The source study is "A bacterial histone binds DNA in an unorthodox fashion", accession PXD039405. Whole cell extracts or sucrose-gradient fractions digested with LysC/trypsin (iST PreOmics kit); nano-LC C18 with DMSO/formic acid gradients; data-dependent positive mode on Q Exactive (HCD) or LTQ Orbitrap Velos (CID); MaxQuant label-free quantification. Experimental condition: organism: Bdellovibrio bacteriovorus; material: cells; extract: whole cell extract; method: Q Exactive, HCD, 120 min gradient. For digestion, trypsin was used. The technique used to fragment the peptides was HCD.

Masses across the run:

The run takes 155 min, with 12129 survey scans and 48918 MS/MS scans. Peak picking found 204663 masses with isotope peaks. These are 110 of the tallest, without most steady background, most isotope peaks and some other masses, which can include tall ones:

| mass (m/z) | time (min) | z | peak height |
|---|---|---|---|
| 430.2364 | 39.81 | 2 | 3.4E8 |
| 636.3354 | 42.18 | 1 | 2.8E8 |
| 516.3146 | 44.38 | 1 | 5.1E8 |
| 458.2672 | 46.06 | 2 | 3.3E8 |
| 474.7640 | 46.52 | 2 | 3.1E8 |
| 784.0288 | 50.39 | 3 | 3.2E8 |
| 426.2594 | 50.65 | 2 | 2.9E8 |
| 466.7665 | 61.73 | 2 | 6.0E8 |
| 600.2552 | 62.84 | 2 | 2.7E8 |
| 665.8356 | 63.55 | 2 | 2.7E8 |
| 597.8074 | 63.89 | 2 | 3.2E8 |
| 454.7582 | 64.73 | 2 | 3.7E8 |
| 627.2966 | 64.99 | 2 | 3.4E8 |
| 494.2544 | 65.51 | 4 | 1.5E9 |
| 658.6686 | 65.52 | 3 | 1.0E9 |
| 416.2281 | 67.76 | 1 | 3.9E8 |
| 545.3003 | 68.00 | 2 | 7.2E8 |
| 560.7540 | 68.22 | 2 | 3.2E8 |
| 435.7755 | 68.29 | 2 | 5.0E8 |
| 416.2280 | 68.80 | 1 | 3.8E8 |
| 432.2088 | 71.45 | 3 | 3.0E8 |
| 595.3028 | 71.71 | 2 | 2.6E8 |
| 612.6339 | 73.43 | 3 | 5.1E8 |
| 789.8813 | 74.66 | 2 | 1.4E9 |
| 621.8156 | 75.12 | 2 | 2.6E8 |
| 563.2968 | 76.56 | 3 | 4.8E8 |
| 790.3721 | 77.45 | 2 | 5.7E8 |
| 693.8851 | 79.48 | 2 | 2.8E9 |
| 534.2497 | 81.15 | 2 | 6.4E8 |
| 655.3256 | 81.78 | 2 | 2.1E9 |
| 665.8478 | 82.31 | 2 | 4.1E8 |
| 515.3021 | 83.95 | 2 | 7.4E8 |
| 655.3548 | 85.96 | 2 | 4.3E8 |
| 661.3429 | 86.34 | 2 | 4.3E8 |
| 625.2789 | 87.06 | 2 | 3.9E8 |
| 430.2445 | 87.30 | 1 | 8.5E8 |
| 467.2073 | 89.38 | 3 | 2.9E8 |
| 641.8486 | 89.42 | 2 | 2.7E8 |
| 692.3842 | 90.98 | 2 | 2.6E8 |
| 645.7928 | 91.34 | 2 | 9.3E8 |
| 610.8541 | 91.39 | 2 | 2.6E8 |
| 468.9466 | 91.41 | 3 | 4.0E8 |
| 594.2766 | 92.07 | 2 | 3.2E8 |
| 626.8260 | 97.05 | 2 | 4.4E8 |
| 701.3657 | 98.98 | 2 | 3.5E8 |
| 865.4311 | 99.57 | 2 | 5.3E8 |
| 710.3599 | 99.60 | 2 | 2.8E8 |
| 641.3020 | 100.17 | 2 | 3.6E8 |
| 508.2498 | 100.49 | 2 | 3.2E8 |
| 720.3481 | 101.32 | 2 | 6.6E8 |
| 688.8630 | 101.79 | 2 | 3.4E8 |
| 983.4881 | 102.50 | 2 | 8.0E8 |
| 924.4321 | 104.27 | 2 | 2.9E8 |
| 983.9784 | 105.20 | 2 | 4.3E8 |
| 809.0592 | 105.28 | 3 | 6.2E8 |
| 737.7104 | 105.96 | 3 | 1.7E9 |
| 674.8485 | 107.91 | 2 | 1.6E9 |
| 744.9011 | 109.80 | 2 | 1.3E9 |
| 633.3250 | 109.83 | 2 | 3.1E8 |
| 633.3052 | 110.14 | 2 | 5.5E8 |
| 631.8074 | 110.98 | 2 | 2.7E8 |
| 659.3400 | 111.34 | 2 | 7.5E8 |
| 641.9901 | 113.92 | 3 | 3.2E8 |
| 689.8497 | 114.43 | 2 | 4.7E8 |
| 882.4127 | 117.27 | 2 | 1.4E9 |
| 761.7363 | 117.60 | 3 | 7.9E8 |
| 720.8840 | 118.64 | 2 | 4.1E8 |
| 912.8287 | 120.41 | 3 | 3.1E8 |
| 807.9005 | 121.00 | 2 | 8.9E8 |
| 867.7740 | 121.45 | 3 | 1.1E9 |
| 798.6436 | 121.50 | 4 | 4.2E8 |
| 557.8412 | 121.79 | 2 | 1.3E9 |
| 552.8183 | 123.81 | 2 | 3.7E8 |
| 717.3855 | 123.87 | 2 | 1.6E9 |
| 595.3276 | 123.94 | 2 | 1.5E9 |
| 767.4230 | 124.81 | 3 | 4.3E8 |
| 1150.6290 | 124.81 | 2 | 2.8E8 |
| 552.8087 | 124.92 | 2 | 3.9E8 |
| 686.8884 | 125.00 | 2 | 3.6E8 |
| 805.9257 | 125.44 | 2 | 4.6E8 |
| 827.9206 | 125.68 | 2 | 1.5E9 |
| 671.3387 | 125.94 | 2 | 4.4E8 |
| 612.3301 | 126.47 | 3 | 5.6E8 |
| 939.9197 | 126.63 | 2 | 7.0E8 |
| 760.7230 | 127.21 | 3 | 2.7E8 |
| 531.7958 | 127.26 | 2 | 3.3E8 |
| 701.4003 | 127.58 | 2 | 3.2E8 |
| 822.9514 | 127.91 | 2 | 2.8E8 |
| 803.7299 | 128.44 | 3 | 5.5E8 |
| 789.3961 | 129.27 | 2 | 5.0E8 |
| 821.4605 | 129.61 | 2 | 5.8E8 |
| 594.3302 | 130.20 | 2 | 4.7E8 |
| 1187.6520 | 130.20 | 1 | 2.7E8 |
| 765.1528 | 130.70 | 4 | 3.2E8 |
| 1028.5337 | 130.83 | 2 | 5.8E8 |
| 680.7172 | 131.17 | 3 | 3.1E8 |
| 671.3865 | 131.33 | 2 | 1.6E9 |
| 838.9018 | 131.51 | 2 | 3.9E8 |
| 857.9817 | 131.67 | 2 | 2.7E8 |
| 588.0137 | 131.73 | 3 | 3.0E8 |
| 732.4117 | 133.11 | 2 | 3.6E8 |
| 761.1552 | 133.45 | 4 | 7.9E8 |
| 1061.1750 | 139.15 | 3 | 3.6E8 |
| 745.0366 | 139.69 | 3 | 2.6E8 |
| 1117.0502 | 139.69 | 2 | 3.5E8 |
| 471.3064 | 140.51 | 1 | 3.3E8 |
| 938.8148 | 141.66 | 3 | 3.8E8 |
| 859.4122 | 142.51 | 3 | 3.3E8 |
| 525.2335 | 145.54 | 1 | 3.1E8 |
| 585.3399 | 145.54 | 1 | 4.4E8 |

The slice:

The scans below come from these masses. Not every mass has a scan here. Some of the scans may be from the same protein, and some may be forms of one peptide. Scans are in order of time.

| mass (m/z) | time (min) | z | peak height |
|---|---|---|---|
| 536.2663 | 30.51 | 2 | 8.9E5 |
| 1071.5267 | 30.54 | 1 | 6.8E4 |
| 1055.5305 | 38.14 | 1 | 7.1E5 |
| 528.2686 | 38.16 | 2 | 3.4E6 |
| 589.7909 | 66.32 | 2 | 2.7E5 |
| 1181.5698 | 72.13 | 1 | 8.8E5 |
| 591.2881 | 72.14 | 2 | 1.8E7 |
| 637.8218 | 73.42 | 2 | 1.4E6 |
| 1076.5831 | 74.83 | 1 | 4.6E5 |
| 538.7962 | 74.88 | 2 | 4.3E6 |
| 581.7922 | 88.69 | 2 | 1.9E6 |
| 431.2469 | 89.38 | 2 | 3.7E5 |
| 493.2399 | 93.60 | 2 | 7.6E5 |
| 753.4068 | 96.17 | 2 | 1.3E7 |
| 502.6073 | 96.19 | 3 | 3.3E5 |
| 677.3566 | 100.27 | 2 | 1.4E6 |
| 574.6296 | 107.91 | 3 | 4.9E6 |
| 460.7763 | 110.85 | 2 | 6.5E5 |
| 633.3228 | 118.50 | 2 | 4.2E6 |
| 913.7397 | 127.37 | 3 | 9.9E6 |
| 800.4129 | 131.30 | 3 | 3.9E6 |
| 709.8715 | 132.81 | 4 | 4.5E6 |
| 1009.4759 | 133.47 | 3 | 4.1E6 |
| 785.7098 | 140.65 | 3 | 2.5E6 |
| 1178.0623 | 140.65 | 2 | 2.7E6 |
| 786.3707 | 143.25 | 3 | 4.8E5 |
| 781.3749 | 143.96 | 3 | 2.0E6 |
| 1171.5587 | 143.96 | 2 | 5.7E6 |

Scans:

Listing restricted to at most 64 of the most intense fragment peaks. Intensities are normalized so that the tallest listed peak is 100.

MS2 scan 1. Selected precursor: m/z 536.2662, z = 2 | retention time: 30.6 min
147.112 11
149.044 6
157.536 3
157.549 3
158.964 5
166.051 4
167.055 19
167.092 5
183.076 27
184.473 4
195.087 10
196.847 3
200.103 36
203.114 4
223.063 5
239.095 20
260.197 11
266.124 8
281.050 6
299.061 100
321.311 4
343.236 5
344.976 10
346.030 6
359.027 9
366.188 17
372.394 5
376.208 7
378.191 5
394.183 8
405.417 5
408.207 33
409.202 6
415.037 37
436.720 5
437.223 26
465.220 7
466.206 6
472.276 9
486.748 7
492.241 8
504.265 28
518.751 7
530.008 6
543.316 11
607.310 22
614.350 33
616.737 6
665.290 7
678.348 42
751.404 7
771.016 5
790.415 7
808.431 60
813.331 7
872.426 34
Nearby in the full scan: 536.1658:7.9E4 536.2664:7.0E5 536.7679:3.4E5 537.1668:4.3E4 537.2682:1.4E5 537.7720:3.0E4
Interpreted peaks: 147.112 = y1 +K, 260.197 = y2 +L, 607.310 = y5 +AEM[Oxidation], 678.348 = y6 +A, 408.207 = y7++ +H, 872.426 = y8 +G, 436.720 = y8++, 200.103 = b2 +AQ, 394.183 = b4 +GH, 465.220 = b5 +A, 343.236 = y3-CH4SO, 472.276 = y4-CH4SO, 543.316 = y5-CH4SO, 614.350 = y6-CH4SO, 751.404 = y7-CH4SO, 376.208 = y7-CH4SO++, 808.431 = y8-CH4SO, 183.076 = b2-NH3, 366.188 = a4, 437.223 = a5, 504.265 = precursor-CH4SO++, 266.124 = int. GHA
Call: AQGHAAEM[Oxidation]LK
Assignment confidence: near certain

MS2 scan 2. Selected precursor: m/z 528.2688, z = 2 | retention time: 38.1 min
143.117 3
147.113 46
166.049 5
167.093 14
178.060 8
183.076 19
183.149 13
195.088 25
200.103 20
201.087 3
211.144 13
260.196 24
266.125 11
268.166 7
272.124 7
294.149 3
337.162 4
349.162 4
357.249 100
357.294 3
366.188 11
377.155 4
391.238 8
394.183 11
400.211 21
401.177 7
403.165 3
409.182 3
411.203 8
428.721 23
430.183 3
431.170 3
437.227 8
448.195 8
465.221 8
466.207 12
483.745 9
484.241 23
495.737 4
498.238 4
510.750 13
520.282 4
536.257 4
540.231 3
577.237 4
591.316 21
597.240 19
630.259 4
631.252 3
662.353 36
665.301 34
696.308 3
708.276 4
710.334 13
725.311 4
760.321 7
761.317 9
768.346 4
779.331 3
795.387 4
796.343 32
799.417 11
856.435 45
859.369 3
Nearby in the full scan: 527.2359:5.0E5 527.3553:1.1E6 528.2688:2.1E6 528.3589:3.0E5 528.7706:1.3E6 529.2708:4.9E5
Compared with scan 1, this peptide measures about 15.99 Da lighter. Recurring here: that scan's b2, b4, b5, y1 and y2. Moved by the same mass, divided by the ion's charge: that scan's y5 to 591.316, y6 to 662.353, y7++ to 400.211, y8 to 856.435, y8++ to 428.721.
Interpreted peaks: 147.113 = y1 +K, 260.196 = y2 +L, 391.238 = y3 +M, 520.282 = y4 +E, 591.316 = y5 +A, 662.353 = y6 +A, 799.417 = y7 +H, 400.211 = y7++, 856.435 = y8 +G, 428.721 = y8++, 200.103 = b2 +AQ, 394.183 = b4 +GH, 465.221 = b5 +A, 536.257 = b6 +A, 665.301 = b7 +E, 796.343 = b8 +M, 483.745 = y9-H2O++, 484.241 = y9-NH3++, 183.076 = b2-NH3, 377.155 = b4-NH3, 448.195 = b5-NH3, 366.188 = a4, 437.227 = a5, 768.346 = a8, 167.093 = int. GH-CO, 195.088 = int. GH, 201.087 = int. AE, 266.125 = int. GHA, 272.124 = int. AAE, 337.162 = int. GHAA, 403.165 = int. AAEM, 409.182 = int. HAAE
Call: AQGHAAEMLK
Assignment confidence: near certain

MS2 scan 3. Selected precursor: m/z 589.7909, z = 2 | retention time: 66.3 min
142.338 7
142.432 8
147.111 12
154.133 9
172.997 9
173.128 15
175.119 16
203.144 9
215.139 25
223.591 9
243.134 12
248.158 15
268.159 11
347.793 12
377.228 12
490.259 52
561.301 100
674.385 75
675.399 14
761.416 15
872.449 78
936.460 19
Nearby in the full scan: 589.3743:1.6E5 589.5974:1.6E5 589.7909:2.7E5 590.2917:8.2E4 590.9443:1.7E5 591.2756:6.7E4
Interpreted peaks: 175.119 = y1 +R, 490.259 = y4 +SVE, 561.301 = y5 +A, 674.385 = y6 +I, 936.460 = y8 +DM[Oxidation], 243.134 = b2 +LE, 872.449 = y8-CH4SO, 215.139 = a2
Call: LEDM[Oxidation]IASVER
Assignment confidence: near certain

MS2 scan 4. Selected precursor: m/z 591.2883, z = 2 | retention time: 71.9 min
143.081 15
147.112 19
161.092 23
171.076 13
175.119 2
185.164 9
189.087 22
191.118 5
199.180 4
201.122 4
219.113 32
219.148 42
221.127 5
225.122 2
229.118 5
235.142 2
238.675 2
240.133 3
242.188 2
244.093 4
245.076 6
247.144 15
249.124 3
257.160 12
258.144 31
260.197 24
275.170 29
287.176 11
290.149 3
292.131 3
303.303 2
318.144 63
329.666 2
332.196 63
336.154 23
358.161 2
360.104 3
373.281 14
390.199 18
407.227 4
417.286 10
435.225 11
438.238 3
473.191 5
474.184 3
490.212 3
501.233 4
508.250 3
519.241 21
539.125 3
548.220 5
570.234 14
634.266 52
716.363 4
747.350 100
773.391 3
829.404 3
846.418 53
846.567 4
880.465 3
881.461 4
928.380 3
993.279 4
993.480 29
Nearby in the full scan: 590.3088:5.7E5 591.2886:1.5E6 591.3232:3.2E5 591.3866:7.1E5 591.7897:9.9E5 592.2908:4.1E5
Interpreted peaks: 147.112 = y1 +K, 275.170 = y2 +Q, 390.199 = y3 +D, 519.241 = y4 +E, 634.266 = y5 +D, 747.350 = y6 +I, 846.418 = y7 +V, 993.480 = y8 +F, 189.087 = b2 +ST, 336.154 = b3 +F, 435.225 = b4 +V, 257.160 = y2-H2O, 258.144 = y2-NH3, 501.233 = y4-H2O, 171.076 = b2-H2O, 318.144 = b3-H2O, 161.092 = a2, 407.227 = a4, 201.122 = int. ID-CO, 219.148 = int. FV-CO, 221.127 = int. TF-CO, 229.118 = int. ID, 244.093 = int. DQ, 245.076 = int. DE, 247.144 = int. FV, 249.124 = int. TF, 358.161 = int. IDE, 360.104 = int. DED
Call: STFVIDEDQK
Assignment confidence: near certain

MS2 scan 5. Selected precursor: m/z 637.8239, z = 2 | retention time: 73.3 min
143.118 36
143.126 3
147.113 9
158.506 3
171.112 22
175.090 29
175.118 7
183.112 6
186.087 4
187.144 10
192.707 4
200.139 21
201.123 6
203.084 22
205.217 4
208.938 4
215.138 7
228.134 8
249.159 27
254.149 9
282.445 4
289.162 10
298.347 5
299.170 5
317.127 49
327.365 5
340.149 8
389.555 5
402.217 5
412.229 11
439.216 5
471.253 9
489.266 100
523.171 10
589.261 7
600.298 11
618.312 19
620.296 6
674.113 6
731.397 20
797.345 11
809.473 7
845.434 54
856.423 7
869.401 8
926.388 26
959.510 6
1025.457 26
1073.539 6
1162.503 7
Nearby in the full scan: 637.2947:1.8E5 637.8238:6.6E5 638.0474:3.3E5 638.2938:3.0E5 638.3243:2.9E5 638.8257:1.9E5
Interpreted peaks: 147.113 = y1 +K, 489.266 = y5, 618.312 = y6 +E, 731.397 = y7 +L, 845.434 = y8 +N, 203.084 = b2 +MA, 317.127 = b3 +N, 471.253 = y5-H2O, 600.298 = y6-H2O, 175.090 = a2, 186.087 = int. AN, 200.139 = int. NI-CO, 228.134 = int. NI, 299.170 = int. ANI
Call: MANINLEPGTSK
Assignment confidence: near certain

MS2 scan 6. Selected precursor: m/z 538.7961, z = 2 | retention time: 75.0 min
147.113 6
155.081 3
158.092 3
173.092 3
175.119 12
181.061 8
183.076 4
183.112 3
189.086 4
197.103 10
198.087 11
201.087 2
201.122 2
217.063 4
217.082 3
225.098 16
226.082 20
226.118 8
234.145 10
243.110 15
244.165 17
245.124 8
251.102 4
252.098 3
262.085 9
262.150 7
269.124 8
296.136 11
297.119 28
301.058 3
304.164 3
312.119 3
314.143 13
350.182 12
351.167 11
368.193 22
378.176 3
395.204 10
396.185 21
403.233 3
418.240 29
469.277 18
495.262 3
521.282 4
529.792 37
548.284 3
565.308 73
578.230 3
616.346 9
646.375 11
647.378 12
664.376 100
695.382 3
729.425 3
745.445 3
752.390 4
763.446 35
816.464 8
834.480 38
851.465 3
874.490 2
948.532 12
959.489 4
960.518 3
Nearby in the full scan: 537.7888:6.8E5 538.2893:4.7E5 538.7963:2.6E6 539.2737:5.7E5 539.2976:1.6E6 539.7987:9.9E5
Interpreted peaks: 175.119 = y1 +R, 262.150 = y2 +S, 418.240 = y4 +GV, 565.308 = y5 +F, 664.376 = y6 +V, 763.446 = y7 +V, 834.480 = y8 +A, 948.532 = y9 +N, 243.110 = b2 +QN, 314.143 = b3 +A, 158.092 = y1-NH3, 245.124 = y2-NH3, 548.284 = y5-NH3, 816.464 = y8-H2O, 225.098 = b2-H2O, 226.082 = b2-NH3, 296.136 = b3-H2O, 297.119 = b3-NH3, 395.204 = b4-H2O, 396.185 = b4-NH3, 529.792 = precursor-H2O++, 304.164 = int. VFG, 403.233 = int. VVFG
Call: QNAVVFGVSR
Assignment confidence: near certain

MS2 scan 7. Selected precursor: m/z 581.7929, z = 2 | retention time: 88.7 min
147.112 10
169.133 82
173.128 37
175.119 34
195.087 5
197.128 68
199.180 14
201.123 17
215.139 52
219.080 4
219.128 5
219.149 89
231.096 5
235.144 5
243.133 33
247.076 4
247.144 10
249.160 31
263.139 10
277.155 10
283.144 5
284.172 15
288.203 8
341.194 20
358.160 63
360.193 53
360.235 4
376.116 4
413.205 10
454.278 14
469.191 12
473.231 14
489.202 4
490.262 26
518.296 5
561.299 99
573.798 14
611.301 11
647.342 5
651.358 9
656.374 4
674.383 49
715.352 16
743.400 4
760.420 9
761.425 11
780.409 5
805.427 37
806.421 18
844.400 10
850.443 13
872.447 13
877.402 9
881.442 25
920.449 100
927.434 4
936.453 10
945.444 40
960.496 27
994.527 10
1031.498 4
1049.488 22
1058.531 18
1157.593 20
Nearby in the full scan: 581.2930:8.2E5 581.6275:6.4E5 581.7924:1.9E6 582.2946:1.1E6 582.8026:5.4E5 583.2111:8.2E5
Relative to scan 3, this peptide measures about 16.00 Da lighter. The peaks in common include scan 3's b2, y1, y4, y5 and y6. Shifted by that mass: that scan's y8 to 920.449.
Interpreted peaks: 175.119 = y1 +R, 490.262 = y4 +SVE, 561.299 = y5 +A, 674.383 = y6 +I, 805.427 = y7 +M, 920.449 = y8 +D, 1049.488 = y9 +E, 243.133 = b2 +LE, 358.160 = b3 +D, 489.202 = b4 +M, 473.231 = y4-NH3, 656.374 = y6-H2O, 215.139 = a2, 376.116 = int. EDM
Call: LEDMIASVER
Assignment confidence: near certain

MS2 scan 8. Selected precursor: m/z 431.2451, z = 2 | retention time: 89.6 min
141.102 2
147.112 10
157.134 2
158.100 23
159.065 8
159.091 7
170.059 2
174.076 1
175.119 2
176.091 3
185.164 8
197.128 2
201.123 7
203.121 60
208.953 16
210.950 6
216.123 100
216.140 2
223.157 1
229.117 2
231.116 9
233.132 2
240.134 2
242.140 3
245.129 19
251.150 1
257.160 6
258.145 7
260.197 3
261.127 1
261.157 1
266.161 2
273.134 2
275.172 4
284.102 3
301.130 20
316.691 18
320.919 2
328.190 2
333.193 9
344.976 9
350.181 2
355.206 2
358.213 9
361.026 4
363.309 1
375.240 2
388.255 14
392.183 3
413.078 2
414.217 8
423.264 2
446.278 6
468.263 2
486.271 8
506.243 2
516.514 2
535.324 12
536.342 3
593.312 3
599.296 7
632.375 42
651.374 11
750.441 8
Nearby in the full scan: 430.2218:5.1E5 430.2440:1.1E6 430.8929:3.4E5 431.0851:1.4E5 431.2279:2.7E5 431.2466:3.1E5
Interpreted peaks: 147.112 = y1 +K, 260.197 = y2 +I, 388.255 = y3 +Q, 240.134 = b2 +[Gln->pyro-Glu]-QK
Call: [Gln->pyro-Glu]-QKYAQIK
Assignment confidence: toss-up

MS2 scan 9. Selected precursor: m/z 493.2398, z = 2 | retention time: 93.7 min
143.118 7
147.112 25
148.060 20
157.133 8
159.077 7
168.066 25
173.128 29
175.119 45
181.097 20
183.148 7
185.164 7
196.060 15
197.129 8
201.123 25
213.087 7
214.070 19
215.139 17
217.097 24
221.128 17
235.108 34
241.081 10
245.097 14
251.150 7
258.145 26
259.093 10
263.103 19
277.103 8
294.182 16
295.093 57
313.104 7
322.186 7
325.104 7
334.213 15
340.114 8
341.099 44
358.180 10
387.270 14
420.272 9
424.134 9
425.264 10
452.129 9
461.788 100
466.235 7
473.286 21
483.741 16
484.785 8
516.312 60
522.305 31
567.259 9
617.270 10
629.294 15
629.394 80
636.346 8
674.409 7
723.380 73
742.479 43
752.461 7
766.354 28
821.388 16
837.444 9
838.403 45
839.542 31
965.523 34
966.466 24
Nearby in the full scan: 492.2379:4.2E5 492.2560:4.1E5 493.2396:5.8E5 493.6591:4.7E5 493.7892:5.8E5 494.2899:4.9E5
Interpreted peaks: no assignments
Call: unidentified
Some peaks fit a peptide that may have been co-isolated: M[Oxidation]PLIEVIR (2+), giving 175.119 = y1, 245.097 = b2, 358.180 = b3, 387.270 = y3, 516.312 = y4, 629.394 = y5, 742.479 = y6

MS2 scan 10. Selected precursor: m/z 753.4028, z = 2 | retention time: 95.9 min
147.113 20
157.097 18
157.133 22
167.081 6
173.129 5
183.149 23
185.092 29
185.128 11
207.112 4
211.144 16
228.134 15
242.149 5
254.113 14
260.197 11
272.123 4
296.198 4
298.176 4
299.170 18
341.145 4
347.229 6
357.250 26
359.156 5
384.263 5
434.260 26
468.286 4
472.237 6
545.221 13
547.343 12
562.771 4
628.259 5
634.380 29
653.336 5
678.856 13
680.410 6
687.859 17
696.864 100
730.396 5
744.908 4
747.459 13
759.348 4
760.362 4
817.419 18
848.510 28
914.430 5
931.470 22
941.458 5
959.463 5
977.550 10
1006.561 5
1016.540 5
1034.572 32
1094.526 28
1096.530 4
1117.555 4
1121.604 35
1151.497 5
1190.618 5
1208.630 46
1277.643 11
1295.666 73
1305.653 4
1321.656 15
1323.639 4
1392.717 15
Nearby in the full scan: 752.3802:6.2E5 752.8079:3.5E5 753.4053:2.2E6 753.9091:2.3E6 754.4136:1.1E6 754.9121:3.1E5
Interpreted peaks: 147.113 = y1 +K, 260.197 = y2 +L, 347.229 = y3 +S, 434.260 = y4 +S, 547.343 = y5 +L, 634.380 = y6 +S, 747.459 = y7 +L, 848.510 = y8 +T, 977.550 = y9 +E, 1034.572 = y10 +G, 1121.604 = y11 +S, 1208.630 = y12 +S, 1295.666 = y13 +S, 1392.717 = y14 +P, 696.864 = y14++, 211.144 = b2 +IP, 298.176 = b3 +S, 472.237 = b5 +SS, 759.348 = b8 +GET, 959.463 = b10 +LS, 1190.618 = y12-H2O, 1277.643 = y13-H2O, 687.859 = y14-H2O++, 941.458 = b10-H2O, 183.149 = a2, 931.470 = a10, 157.097 = int. PS-CO, 167.081 = int. PS-H2O, 185.092 = int. PS, 254.113 = int. PSS-H2O, 272.123 = int. PSS, 359.156 = int. PSSS, 545.221 = int. PSSSGE
Call: IPSSSGETLSLSSLK
Assignment confidence: very likely

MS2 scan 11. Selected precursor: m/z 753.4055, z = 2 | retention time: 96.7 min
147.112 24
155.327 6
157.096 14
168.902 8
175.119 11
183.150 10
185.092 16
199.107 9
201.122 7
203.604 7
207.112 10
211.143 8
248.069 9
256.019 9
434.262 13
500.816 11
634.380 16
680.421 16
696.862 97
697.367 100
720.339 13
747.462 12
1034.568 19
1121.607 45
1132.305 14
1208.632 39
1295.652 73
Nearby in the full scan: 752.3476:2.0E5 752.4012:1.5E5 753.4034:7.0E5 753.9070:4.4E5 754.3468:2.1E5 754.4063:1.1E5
Same precursor as scan 10. Shared peaks include that scan's y4, y6, y7, y10, y11, y12, y13 and y14++.
Interpreted peaks: 147.112 = y1 +K, 434.262 = y4 +SSL, 634.380 = y6 +SL, 747.462 = y7 +L, 1034.568 = y10 +GET, 1121.607 = y11 +S, 1208.632 = y12 +S, 1295.652 = y13 +S, 696.862 = y14++ +P, 211.143 = b2 +IP, 183.150 = a2, 157.096 = int. PS-CO, 185.092 = int. PS, 201.122 = int. LS, 697.367 = y14++ iso1
Call: IPSSSGETLSLSSLK
Assignment confidence: near certain

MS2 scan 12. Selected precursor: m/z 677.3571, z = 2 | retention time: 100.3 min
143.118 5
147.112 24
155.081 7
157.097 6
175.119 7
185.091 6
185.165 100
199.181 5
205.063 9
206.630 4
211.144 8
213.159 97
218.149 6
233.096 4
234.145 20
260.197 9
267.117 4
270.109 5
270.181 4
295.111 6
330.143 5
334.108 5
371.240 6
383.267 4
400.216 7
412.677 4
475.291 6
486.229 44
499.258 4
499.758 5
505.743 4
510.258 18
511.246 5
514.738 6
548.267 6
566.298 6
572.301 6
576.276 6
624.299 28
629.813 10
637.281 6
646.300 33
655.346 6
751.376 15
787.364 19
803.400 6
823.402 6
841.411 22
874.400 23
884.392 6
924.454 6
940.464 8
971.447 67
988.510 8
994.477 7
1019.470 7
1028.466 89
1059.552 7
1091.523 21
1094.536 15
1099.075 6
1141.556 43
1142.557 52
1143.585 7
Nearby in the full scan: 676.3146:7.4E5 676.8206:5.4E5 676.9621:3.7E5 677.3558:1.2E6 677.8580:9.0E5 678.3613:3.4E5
Interpreted peaks: 147.112 = y1 +K, 234.145 = y2 +S, 510.258 = y4 +FE, 624.299 = y5 +N, 787.364 = y6 +Y, 874.400 = y7 +S, 971.447 = y8 +P, 486.229 = y8++, 1028.466 = y9 +G, 514.738 = y9++, 1141.556 = y10 +L, 213.159 = b2 +VL, 383.267 = b4 +LG, 185.165 = a2, 155.081 = int. GP, 157.097 = int. PS-CO, 185.091 = int. PS, 1142.557 = y10 iso1
Call: VLLGPSYNFESK
Assignment confidence: near certain

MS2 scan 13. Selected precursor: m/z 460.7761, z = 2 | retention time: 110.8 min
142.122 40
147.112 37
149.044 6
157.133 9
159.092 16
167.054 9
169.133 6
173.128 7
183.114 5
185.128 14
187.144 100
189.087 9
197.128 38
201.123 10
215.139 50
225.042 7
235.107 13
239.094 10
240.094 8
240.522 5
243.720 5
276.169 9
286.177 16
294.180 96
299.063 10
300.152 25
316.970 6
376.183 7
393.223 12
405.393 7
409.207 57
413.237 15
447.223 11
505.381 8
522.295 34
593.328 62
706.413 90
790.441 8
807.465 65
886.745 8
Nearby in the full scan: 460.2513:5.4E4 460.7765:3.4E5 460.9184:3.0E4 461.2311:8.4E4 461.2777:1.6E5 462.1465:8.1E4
Interpreted peaks: 147.112 = y1 +K, 294.180 = y2 +F, 409.207 = y3 +D, 522.295 = y4 +I, 593.328 = y5 +A, 706.413 = y6 +L, 807.465 = y7 +T, 215.139 = b2 +IT, 276.169 = y2-H2O, 790.441 = y7-NH3, 197.128 = b2-H2O, 187.144 = a2, 157.133 = int. LA-CO, 185.128 = int. LA, 286.177 = int. TLA, 300.152 = int. AID, 376.183 = int. IDF, 413.237 = int. LAID, 447.223 = int. AIDF
Call: ITLAIDFK
Assignment confidence: near certain

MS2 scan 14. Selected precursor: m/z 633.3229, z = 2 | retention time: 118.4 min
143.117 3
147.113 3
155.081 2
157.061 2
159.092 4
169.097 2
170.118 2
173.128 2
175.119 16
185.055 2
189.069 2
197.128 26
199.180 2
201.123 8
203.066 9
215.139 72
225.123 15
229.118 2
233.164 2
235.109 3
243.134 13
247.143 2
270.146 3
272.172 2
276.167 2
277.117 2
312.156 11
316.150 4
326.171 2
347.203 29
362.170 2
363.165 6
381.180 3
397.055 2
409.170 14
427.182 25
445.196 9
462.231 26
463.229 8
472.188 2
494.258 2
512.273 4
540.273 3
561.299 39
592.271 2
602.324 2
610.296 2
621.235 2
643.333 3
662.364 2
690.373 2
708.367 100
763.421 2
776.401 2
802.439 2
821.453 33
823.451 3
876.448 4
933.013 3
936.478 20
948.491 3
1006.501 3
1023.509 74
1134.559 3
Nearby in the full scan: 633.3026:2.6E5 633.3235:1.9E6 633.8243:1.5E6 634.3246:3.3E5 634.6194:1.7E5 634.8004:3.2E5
Interpreted peaks: 175.119 = y1 +R, 276.167 = y2 +T, 347.203 = y3 +A, 462.231 = y4 +D, 561.299 = y5 +V, 708.367 = y6 +F, 821.453 = y7 +I, 936.478 = y8 +D, 1023.509 = y9 +S, 243.134 = b2 +EI, 445.196 = b4 +SD, 225.123 = b2-H2O, 312.156 = b3-H2O, 427.182 = b4-H2O, 215.139 = a2, 173.128 = int. IS-CO, 185.055 = int. SD-H2O, 201.123 = int. IS, 203.066 = int. SD, 229.118 = int. DI, 247.143 = int. FV, 316.150 = int. ISD, 362.170 = int. FVD
Call: EISDIFVDATR
Assignment confidence: near certain

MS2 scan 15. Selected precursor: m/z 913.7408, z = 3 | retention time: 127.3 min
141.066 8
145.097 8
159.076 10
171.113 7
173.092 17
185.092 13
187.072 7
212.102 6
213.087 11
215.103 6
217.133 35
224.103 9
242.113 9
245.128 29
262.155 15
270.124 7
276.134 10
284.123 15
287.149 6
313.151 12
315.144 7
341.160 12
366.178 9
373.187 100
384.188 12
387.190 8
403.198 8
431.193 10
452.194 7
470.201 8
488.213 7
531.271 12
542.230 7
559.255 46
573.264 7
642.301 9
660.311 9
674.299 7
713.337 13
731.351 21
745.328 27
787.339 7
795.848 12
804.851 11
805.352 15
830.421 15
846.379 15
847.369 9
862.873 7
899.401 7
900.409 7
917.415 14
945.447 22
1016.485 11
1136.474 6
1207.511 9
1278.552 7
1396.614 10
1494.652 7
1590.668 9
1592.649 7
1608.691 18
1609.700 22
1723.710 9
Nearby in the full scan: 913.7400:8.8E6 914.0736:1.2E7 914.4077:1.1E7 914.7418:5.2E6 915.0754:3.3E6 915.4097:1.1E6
Interpreted peaks: 245.128 = b2 +LM, 805.352 = b7-NH3, 217.133 = a2
Call: LMN[Deamidated]VTFDPTVQDAMASYAFDDSGNK with an M+1 precursor
Assignment confidence: long shot
Other possibilities: LMNVTFDPTVQDAMASYAFDDSGNK with an M+2 precursor - long shot; LMNVTFDPTVQDAMASYAFDDSGN[Deamidated]K with an M+1 precursor - long shot; M[Oxidation]AGVREDDC[Carbamidomethyl]EWEHGFHPLPRGAR with an M+1 precursor - long shot

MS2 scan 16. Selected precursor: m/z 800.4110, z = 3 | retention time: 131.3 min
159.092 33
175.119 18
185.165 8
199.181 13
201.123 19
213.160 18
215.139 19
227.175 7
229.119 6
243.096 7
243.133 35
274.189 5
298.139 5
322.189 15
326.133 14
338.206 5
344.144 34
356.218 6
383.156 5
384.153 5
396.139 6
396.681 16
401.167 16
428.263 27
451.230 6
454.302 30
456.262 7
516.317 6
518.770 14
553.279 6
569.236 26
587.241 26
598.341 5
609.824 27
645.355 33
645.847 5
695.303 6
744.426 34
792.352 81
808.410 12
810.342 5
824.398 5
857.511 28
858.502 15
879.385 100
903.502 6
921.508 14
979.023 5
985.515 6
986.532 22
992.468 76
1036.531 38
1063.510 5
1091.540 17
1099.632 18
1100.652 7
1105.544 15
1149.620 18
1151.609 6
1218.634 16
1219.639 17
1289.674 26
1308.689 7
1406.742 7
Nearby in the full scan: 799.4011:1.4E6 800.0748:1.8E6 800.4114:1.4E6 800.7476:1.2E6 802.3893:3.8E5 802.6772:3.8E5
Interpreted peaks: 175.119 = y1 +R, 322.189 = y2 +F, 451.230 = y3 +E, 695.303 = y5 +ED, 792.352 = y6 +P, 396.681 = y6++, 879.385 = y7 +S, 992.468 = y8 +L, 1091.540 = y9 +V, 227.175 = b2 +LI, 921.508 = b8, 1036.531 = b9 +D, 518.770 = b9++, 1149.620 = b10 +L, 1406.742 = b13 +SAV, 903.502 = b8-H2O, 1218.634 = b11-H2O, 609.824 = b11-H2O++, 1289.674 = b12-H2O, 199.181 = a2, 185.165 = int. VL-CO, 201.123 = int. SI, 213.160 = int. VL, 229.119 = int. LD, 1219.639 = b11-H2O iso1
Call: LILDHESIDLSAVLSPEDEFR with an M+1 precursor
Assignment confidence: near certain

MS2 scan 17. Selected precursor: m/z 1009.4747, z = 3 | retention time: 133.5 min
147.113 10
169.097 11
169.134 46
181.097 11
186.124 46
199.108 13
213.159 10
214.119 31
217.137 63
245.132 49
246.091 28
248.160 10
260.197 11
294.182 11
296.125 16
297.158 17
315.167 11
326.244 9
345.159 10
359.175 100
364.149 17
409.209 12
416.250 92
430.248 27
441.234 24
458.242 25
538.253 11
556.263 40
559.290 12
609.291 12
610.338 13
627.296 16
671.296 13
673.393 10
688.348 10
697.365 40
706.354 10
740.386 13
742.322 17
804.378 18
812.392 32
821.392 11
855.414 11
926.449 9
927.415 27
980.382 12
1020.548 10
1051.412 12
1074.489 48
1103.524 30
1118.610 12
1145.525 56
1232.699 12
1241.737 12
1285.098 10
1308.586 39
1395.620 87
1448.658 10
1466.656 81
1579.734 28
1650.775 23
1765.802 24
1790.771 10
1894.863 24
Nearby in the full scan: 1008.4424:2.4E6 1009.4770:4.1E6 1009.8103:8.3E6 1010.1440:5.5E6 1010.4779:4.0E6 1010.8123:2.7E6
Interpreted peaks: 147.113 = y1 +K, 248.160 = y2 +T, 416.250 = y4 +PA, 610.338 = y6 +GH, 697.365 = y7 +S, 812.392 = y8 +D, 927.415 = y9 +D, 1074.489 = y10 +F, 1145.525 = y11 +A, 1308.586 = y12 +Y, 1395.620 = y13 +S, 1466.656 = y14 +A, 1579.734 = y15 +L, 1650.775 = y16 +A, 1765.802 = y17 +D, 1894.863 = y18 +E, 1103.524 = y21++ +PTI, 1285.098 = y24++ +TFD, 245.132 = b2 +LM, 359.175 = b3 +N, 458.242 = b4 +V, 559.290 = b5 +T, 706.354 = b6 +F, 821.392 = b7 +D, 297.158 = y6-NH3++, 1448.658 = y14-H2O, 688.348 = b6-H2O, 217.137 = a2, 430.248 = a4, 169.097 = int. PA, 181.097 = int. PT-H2O, 186.124 = int. NV-CO, 199.108 = int. PT, 214.119 = int. NV, 246.091 = int. MN, 315.167 = int. NVT, 345.159 = int. MNV, 364.149 = int. TFD, 441.234 = int. PTIE, 556.263 = int. PTIED, 627.296 = int. PTIEDA
Call: LMNVTFDPTIEDALASYAFDDSGHPATK
Assignment confidence: near certain

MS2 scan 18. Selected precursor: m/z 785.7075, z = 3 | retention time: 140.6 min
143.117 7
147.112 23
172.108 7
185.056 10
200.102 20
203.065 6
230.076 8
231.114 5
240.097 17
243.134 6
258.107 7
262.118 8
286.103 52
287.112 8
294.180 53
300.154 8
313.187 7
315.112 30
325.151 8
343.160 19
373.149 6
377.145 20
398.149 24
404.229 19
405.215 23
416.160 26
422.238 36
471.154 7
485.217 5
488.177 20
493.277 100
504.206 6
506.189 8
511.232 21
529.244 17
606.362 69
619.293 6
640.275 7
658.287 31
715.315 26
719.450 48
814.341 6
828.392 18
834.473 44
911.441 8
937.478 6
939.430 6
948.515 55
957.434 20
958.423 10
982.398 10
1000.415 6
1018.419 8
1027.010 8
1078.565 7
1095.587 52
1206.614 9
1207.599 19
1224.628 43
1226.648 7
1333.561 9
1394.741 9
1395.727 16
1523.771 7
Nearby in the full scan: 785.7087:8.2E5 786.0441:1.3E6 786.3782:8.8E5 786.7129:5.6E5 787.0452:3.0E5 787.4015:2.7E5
Interpreted peaks: 147.112 = y1 +K, 294.180 = y2 +F, 422.238 = y3 +Q, 493.277 = y4 +A, 606.362 = y5 +L, 719.450 = y6 +L, 834.473 = y7 +D, 948.515 = y8 +N, 1095.587 = y9 +F, 1224.628 = y10 +E, 1394.741 = y12 +GI, 1523.771 = y13 +E, 203.065 = b2 +DS, 1018.419 = b10, 404.229 = y3-H2O, 405.215 = y3-NH3, 1078.565 = y9-NH3, 1206.614 = y10-H2O, 1207.599 = y10-NH3, 185.056 = b2-H2O, 286.103 = b3-H2O, 814.341 = b8-H2O, 1000.415 = b10-H2O, 172.108 = int. AQ-CO, 200.102 = int. AQ, 230.076 = int. ND, 243.134 = int. IE, 262.118 = int. FN, 300.154 = int. IEG, 313.187 = int. LAQ, 315.112 = int. PGC[Carbamidomethyl], 343.160 = int. NDL, 377.145 = int. FND, 416.160 = int. TPGC[Carbamidomethyl], 506.189 = int. EFND, 529.244 = int. PGC[Carbamidomethyl]TI, 658.287 = int. PGC[Carbamidomethyl]TIE
Call: DSTPGC[Carbamidomethyl]TIEGIEFNDLLAQFK
Assignment confidence: near certain

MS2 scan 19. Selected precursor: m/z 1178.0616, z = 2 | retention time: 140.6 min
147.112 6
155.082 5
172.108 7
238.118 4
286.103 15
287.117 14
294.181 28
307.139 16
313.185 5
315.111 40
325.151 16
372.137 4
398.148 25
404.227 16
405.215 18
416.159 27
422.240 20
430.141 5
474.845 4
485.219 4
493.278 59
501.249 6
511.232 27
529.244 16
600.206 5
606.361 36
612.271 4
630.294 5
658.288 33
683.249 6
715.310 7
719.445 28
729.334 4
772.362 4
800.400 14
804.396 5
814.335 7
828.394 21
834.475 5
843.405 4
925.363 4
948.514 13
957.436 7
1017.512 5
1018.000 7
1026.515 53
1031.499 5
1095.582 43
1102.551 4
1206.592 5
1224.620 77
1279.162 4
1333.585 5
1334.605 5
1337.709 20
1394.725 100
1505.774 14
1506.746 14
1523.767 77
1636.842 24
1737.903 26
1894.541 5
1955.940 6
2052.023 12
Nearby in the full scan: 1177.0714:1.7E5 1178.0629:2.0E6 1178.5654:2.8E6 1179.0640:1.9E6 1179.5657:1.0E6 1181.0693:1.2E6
The same neutral mass as scan 18, in a different charge state and at about the same time. Shared peaks include that scan's y5, y6, y7, y8, y9, y10, y12 and y13.
Interpreted peaks: 147.112 = y1 +K, 294.181 = y2 +F, 422.240 = y3 +Q, 493.278 = y4 +A, 606.361 = y5 +L, 719.445 = y6 +L, 834.475 = y7 +D, 948.514 = y8 +N, 1095.582 = y9 +F, 1224.620 = y10 +E, 1337.709 = y11 +I, 1394.725 = y12 +G, 1523.767 = y13 +E, 1636.842 = y14 +I, 1737.903 = y15 +T, 2052.023 = y18 +PGC[Carbamidomethyl], 1026.515 = y18++, 404.227 = y3-H2O, 405.215 = y3-NH3, 1505.774 = y13-H2O, 1506.746 = y13-NH3, 1017.512 = y18-H2O++, 1018.000 = y18-NH3++, 286.103 = b3-H2O, 600.206 = b6-H2O, 814.335 = b8-H2O, 155.082 = int. PG, 313.185 = int. LAQ, 315.111 = int. PGC[Carbamidomethyl], 416.159 = int. TPGC[Carbamidomethyl], 529.244 = int. PGC[Carbamidomethyl]TI, 658.288 = int. PGC[Carbamidomethyl]TIE
Call: DSTPGC[Carbamidomethyl]TIEGIEFNDLLAQFK
Assignment confidence: near certain

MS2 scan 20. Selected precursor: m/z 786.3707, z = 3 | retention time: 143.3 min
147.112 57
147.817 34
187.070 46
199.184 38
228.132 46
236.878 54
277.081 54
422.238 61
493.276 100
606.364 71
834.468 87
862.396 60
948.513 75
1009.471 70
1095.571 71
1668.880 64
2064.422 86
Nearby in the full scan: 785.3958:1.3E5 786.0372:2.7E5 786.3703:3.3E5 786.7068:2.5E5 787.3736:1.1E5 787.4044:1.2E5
Interpreted peaks: 147.112 = y1 +K, 422.238 = y3 +QF, 493.276 = y4 +A, 606.364 = y5 +L, 834.468 = y7 +DL, 948.513 = y8 +N, 1095.571 = y9 +F, 187.070 = int. EG
Call: DSTPGC[Carbamidomethyl]TIEGIEFNDLLAQFK with an M+2 precursor
Assignment confidence: very likely

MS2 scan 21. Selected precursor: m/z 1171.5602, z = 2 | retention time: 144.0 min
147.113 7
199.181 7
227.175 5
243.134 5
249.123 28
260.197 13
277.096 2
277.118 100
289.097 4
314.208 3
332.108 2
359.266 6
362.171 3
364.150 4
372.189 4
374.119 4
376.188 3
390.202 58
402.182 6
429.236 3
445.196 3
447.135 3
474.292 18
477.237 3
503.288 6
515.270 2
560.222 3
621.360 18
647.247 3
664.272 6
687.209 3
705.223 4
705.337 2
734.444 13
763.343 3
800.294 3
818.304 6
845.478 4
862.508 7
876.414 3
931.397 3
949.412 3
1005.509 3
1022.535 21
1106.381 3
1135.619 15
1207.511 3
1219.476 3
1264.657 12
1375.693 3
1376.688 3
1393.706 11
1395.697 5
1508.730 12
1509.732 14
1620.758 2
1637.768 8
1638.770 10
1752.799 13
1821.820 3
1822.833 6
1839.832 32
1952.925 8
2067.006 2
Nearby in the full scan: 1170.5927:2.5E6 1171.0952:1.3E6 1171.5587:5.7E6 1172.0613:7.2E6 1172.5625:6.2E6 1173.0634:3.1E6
Interpreted peaks: 147.113 = y1 +K, 260.197 = y2 +I, 359.266 = y3 +V, 474.292 = y4 +D, 621.360 = y5 +F, 734.444 = y6 +L, 862.508 = y7 +Q, 1022.535 = y8 +C[Carbamidomethyl], 1135.619 = y9 +L, 1264.657 = y10 +E, 1393.706 = y11 +E, 1508.730 = y12 +D, 1637.768 = y13 +E, 1752.799 = y14 +D, 1839.832 = y15 +S, 1952.925 = y16 +L, 277.118 = b2 +FE, 390.202 = b3 +L, 503.288 = b4 +L, 949.412 = b8, 845.478 = y7-NH3, 1005.509 = y8-NH3, 1375.693 = y11-H2O, 1376.688 = y11-NH3, 1620.758 = y13-NH3, 1821.820 = y15-H2O, 372.189 = b3-H2O, 931.397 = b8-H2O, 249.123 = a2, 199.181 = int. LL-CO, 227.175 = int. LL, 243.134 = int. EL, 289.097 = int. C[Carbamidomethyl]Q, 314.208 = int. LLS, 332.108 = int. SDE, 362.171 = int. FDV, 374.119 = int. EDE, 376.188 = int. LFD, 402.182 = int. LC[Carbamidomethyl]Q, 429.236 = int. LLSD, 445.196 = int. LSDE, 447.135 = int. SDED, 1509.732 = y12 iso1, 1638.770 = y13 iso1, 1822.833 = y15-H2O iso1
Call: FELLSDEDEELC[Carbamidomethyl]QLFDVIK
Assignment confidence: near certain

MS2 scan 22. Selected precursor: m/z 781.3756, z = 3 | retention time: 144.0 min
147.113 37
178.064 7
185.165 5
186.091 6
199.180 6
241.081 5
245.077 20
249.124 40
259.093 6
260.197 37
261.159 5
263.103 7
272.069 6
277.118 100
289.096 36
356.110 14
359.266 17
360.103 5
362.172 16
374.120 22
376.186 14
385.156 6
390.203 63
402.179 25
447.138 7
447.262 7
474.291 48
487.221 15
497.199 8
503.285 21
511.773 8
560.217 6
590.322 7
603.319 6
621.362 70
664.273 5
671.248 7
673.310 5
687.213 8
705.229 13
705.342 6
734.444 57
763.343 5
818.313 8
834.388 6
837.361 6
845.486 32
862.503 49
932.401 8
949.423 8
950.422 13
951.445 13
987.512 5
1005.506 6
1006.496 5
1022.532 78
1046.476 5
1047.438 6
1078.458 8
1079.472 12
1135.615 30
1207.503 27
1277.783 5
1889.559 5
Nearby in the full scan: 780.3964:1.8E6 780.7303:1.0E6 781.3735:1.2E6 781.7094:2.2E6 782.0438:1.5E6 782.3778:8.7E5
The same neutral mass as scan 21, at another charge and at about the same time. Recurring here: that scan's y2, y3, y4, y5, y6, y7, y8 and y9.
Interpreted peaks: 147.113 = y1 +K, 260.197 = y2 +I, 359.266 = y3 +V, 474.291 = y4 +D, 621.362 = y5 +F, 734.444 = y6 +L, 862.503 = y7 +Q, 1022.532 = y8 +C[Carbamidomethyl], 511.773 = y8++, 1135.615 = y9 +L, 277.118 = b2 +FE, 390.203 = b3 +L, 503.285 = b4 +L, 590.322 = b5 +S, 705.342 = b6 +D, 834.388 = b7 +E, 949.423 = b8 +D, 1078.458 = b9 +E, 1207.503 = b10 +E, 845.486 = y7-NH3, 1005.506 = y8-NH3, 249.124 = a2, 241.081 = int. EE-H2O, 245.077 = int. DE, 259.093 = int. EE, 261.159 = int. LF, 263.103 = int. FD, 289.096 = int. C[Carbamidomethyl]Q, 356.110 = int. EDE-H2O, 360.103 = int. DED, 362.172 = int. FDV, 374.120 = int. EDE, 376.186 = int. LFD, 402.179 = int. LC[Carbamidomethyl]Q, 447.138 = int. SDED
Call: FELLSDEDEELC[Carbamidomethyl]QLFDVIK
Assignment confidence: near certain

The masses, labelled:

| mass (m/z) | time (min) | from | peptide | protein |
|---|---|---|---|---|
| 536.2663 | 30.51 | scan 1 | AQGHAAEM[Oxidation]LK | bcp |
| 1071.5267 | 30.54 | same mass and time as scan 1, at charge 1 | AQGHAAEM[Oxidation]LK | bcp |
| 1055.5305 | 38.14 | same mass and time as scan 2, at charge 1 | AQGHAAEMLK | bcp |
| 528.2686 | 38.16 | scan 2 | AQGHAAEMLK | bcp |
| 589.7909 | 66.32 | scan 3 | LEDM[Oxidation]IASVER | Predicted Zn-dependent protease (Q6MPY8) |
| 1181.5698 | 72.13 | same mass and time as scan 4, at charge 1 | STFVIDEDQK | bcp |
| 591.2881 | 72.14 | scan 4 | STFVIDEDQK | bcp |
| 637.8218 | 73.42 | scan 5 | MANINLEPGTSK | Predicted Zn-dependent protease (Q6MPY8) |
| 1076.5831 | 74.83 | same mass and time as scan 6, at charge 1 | QNAVVFGVSR | bcp |
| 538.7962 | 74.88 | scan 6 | QNAVVFGVSR | bcp |
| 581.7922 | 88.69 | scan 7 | LEDMIASVER | Predicted Zn-dependent protease (Q6MPY8) |
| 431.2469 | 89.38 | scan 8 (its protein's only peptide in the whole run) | [Gln->pyro-Glu]-QKYAQIK (only a guess) | Uncharacterized protein (A0A162G0M4), if the peptide is right (rests on one peptide) |
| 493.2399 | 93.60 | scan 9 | unknown | - |
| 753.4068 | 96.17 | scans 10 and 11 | IPSSSGETLSLSSLK | bcp |
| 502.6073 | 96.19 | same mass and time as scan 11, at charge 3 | IPSSSGETLSLSSLK | bcp |
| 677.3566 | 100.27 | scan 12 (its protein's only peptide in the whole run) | VLLGPSYNFESK | Uncharacterized protein (Q6MKM5) (rests on one peptide) |
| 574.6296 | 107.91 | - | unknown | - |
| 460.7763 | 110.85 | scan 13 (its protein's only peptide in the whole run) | ITLAIDFK | Uncharacterized protein (Q6MH64) (rests on one peptide) |
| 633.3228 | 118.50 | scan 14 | EISDIFVDATR | Predicted Zn-dependent protease (Q6MPY8) |
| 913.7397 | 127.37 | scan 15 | LMN[Deamidated]VTFDPTVQDAMASYAFDDSGNK with an M+1 precursor (only a guess) | a variant or close relative of Predicted Zn-dependent protease (Q6MPY8), if the peptide is right |
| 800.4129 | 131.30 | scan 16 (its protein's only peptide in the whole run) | LILDHESIDLSAVLSPEDEFR with an M+1 precursor | Uncharacterized protein (Q6MH64) (rests on one peptide) |
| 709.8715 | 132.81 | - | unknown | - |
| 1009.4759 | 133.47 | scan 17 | LMNVTFDPTIEDALASYAFDDSGHPATK | Predicted Zn-dependent protease (Q6MPY8) |
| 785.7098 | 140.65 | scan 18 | DSTPGC[Carbamidomethyl]TIEGIEFNDLLAQFK | bcp |
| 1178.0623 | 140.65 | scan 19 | DSTPGC[Carbamidomethyl]TIEGIEFNDLLAQFK | bcp |
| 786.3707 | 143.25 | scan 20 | DSTPGC[Carbamidomethyl]TIEGIEFNDLLAQFK with an M+2 precursor | bcp |
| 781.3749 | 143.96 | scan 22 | FELLSDEDEELC[Carbamidomethyl]QLFDVIK | bcp |
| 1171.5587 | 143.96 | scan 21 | FELLSDEDEELC[Carbamidomethyl]QLFDVIK | bcp |

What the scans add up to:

- Scans 1, 2, 4, 6, 10, 11, 18, 19, 20, 21 and 22: 6 peptides of thioredoxin-dependent peroxiredoxin (bcp, Q6MM40). These scans cover residues 16-30, 42-62, 64-73, 90-108, 123-132 and 142-151 of its 156 residues.
- Scans 3, 5, 7, 14 and 17: 4 peptides of Predicted Zn-dependent protease (Bd0700, Q6MPY8). These scans cover residues 119-129, 285-312 and 355-376 of its 473 residues. Scan 15 may belong here too.
- Scans 13 and 16: 2 peptides of Uncharacterized protein (Bd3693, Q6MH64). These scans cover residues 23-43 and 260-267 of its 329 residues.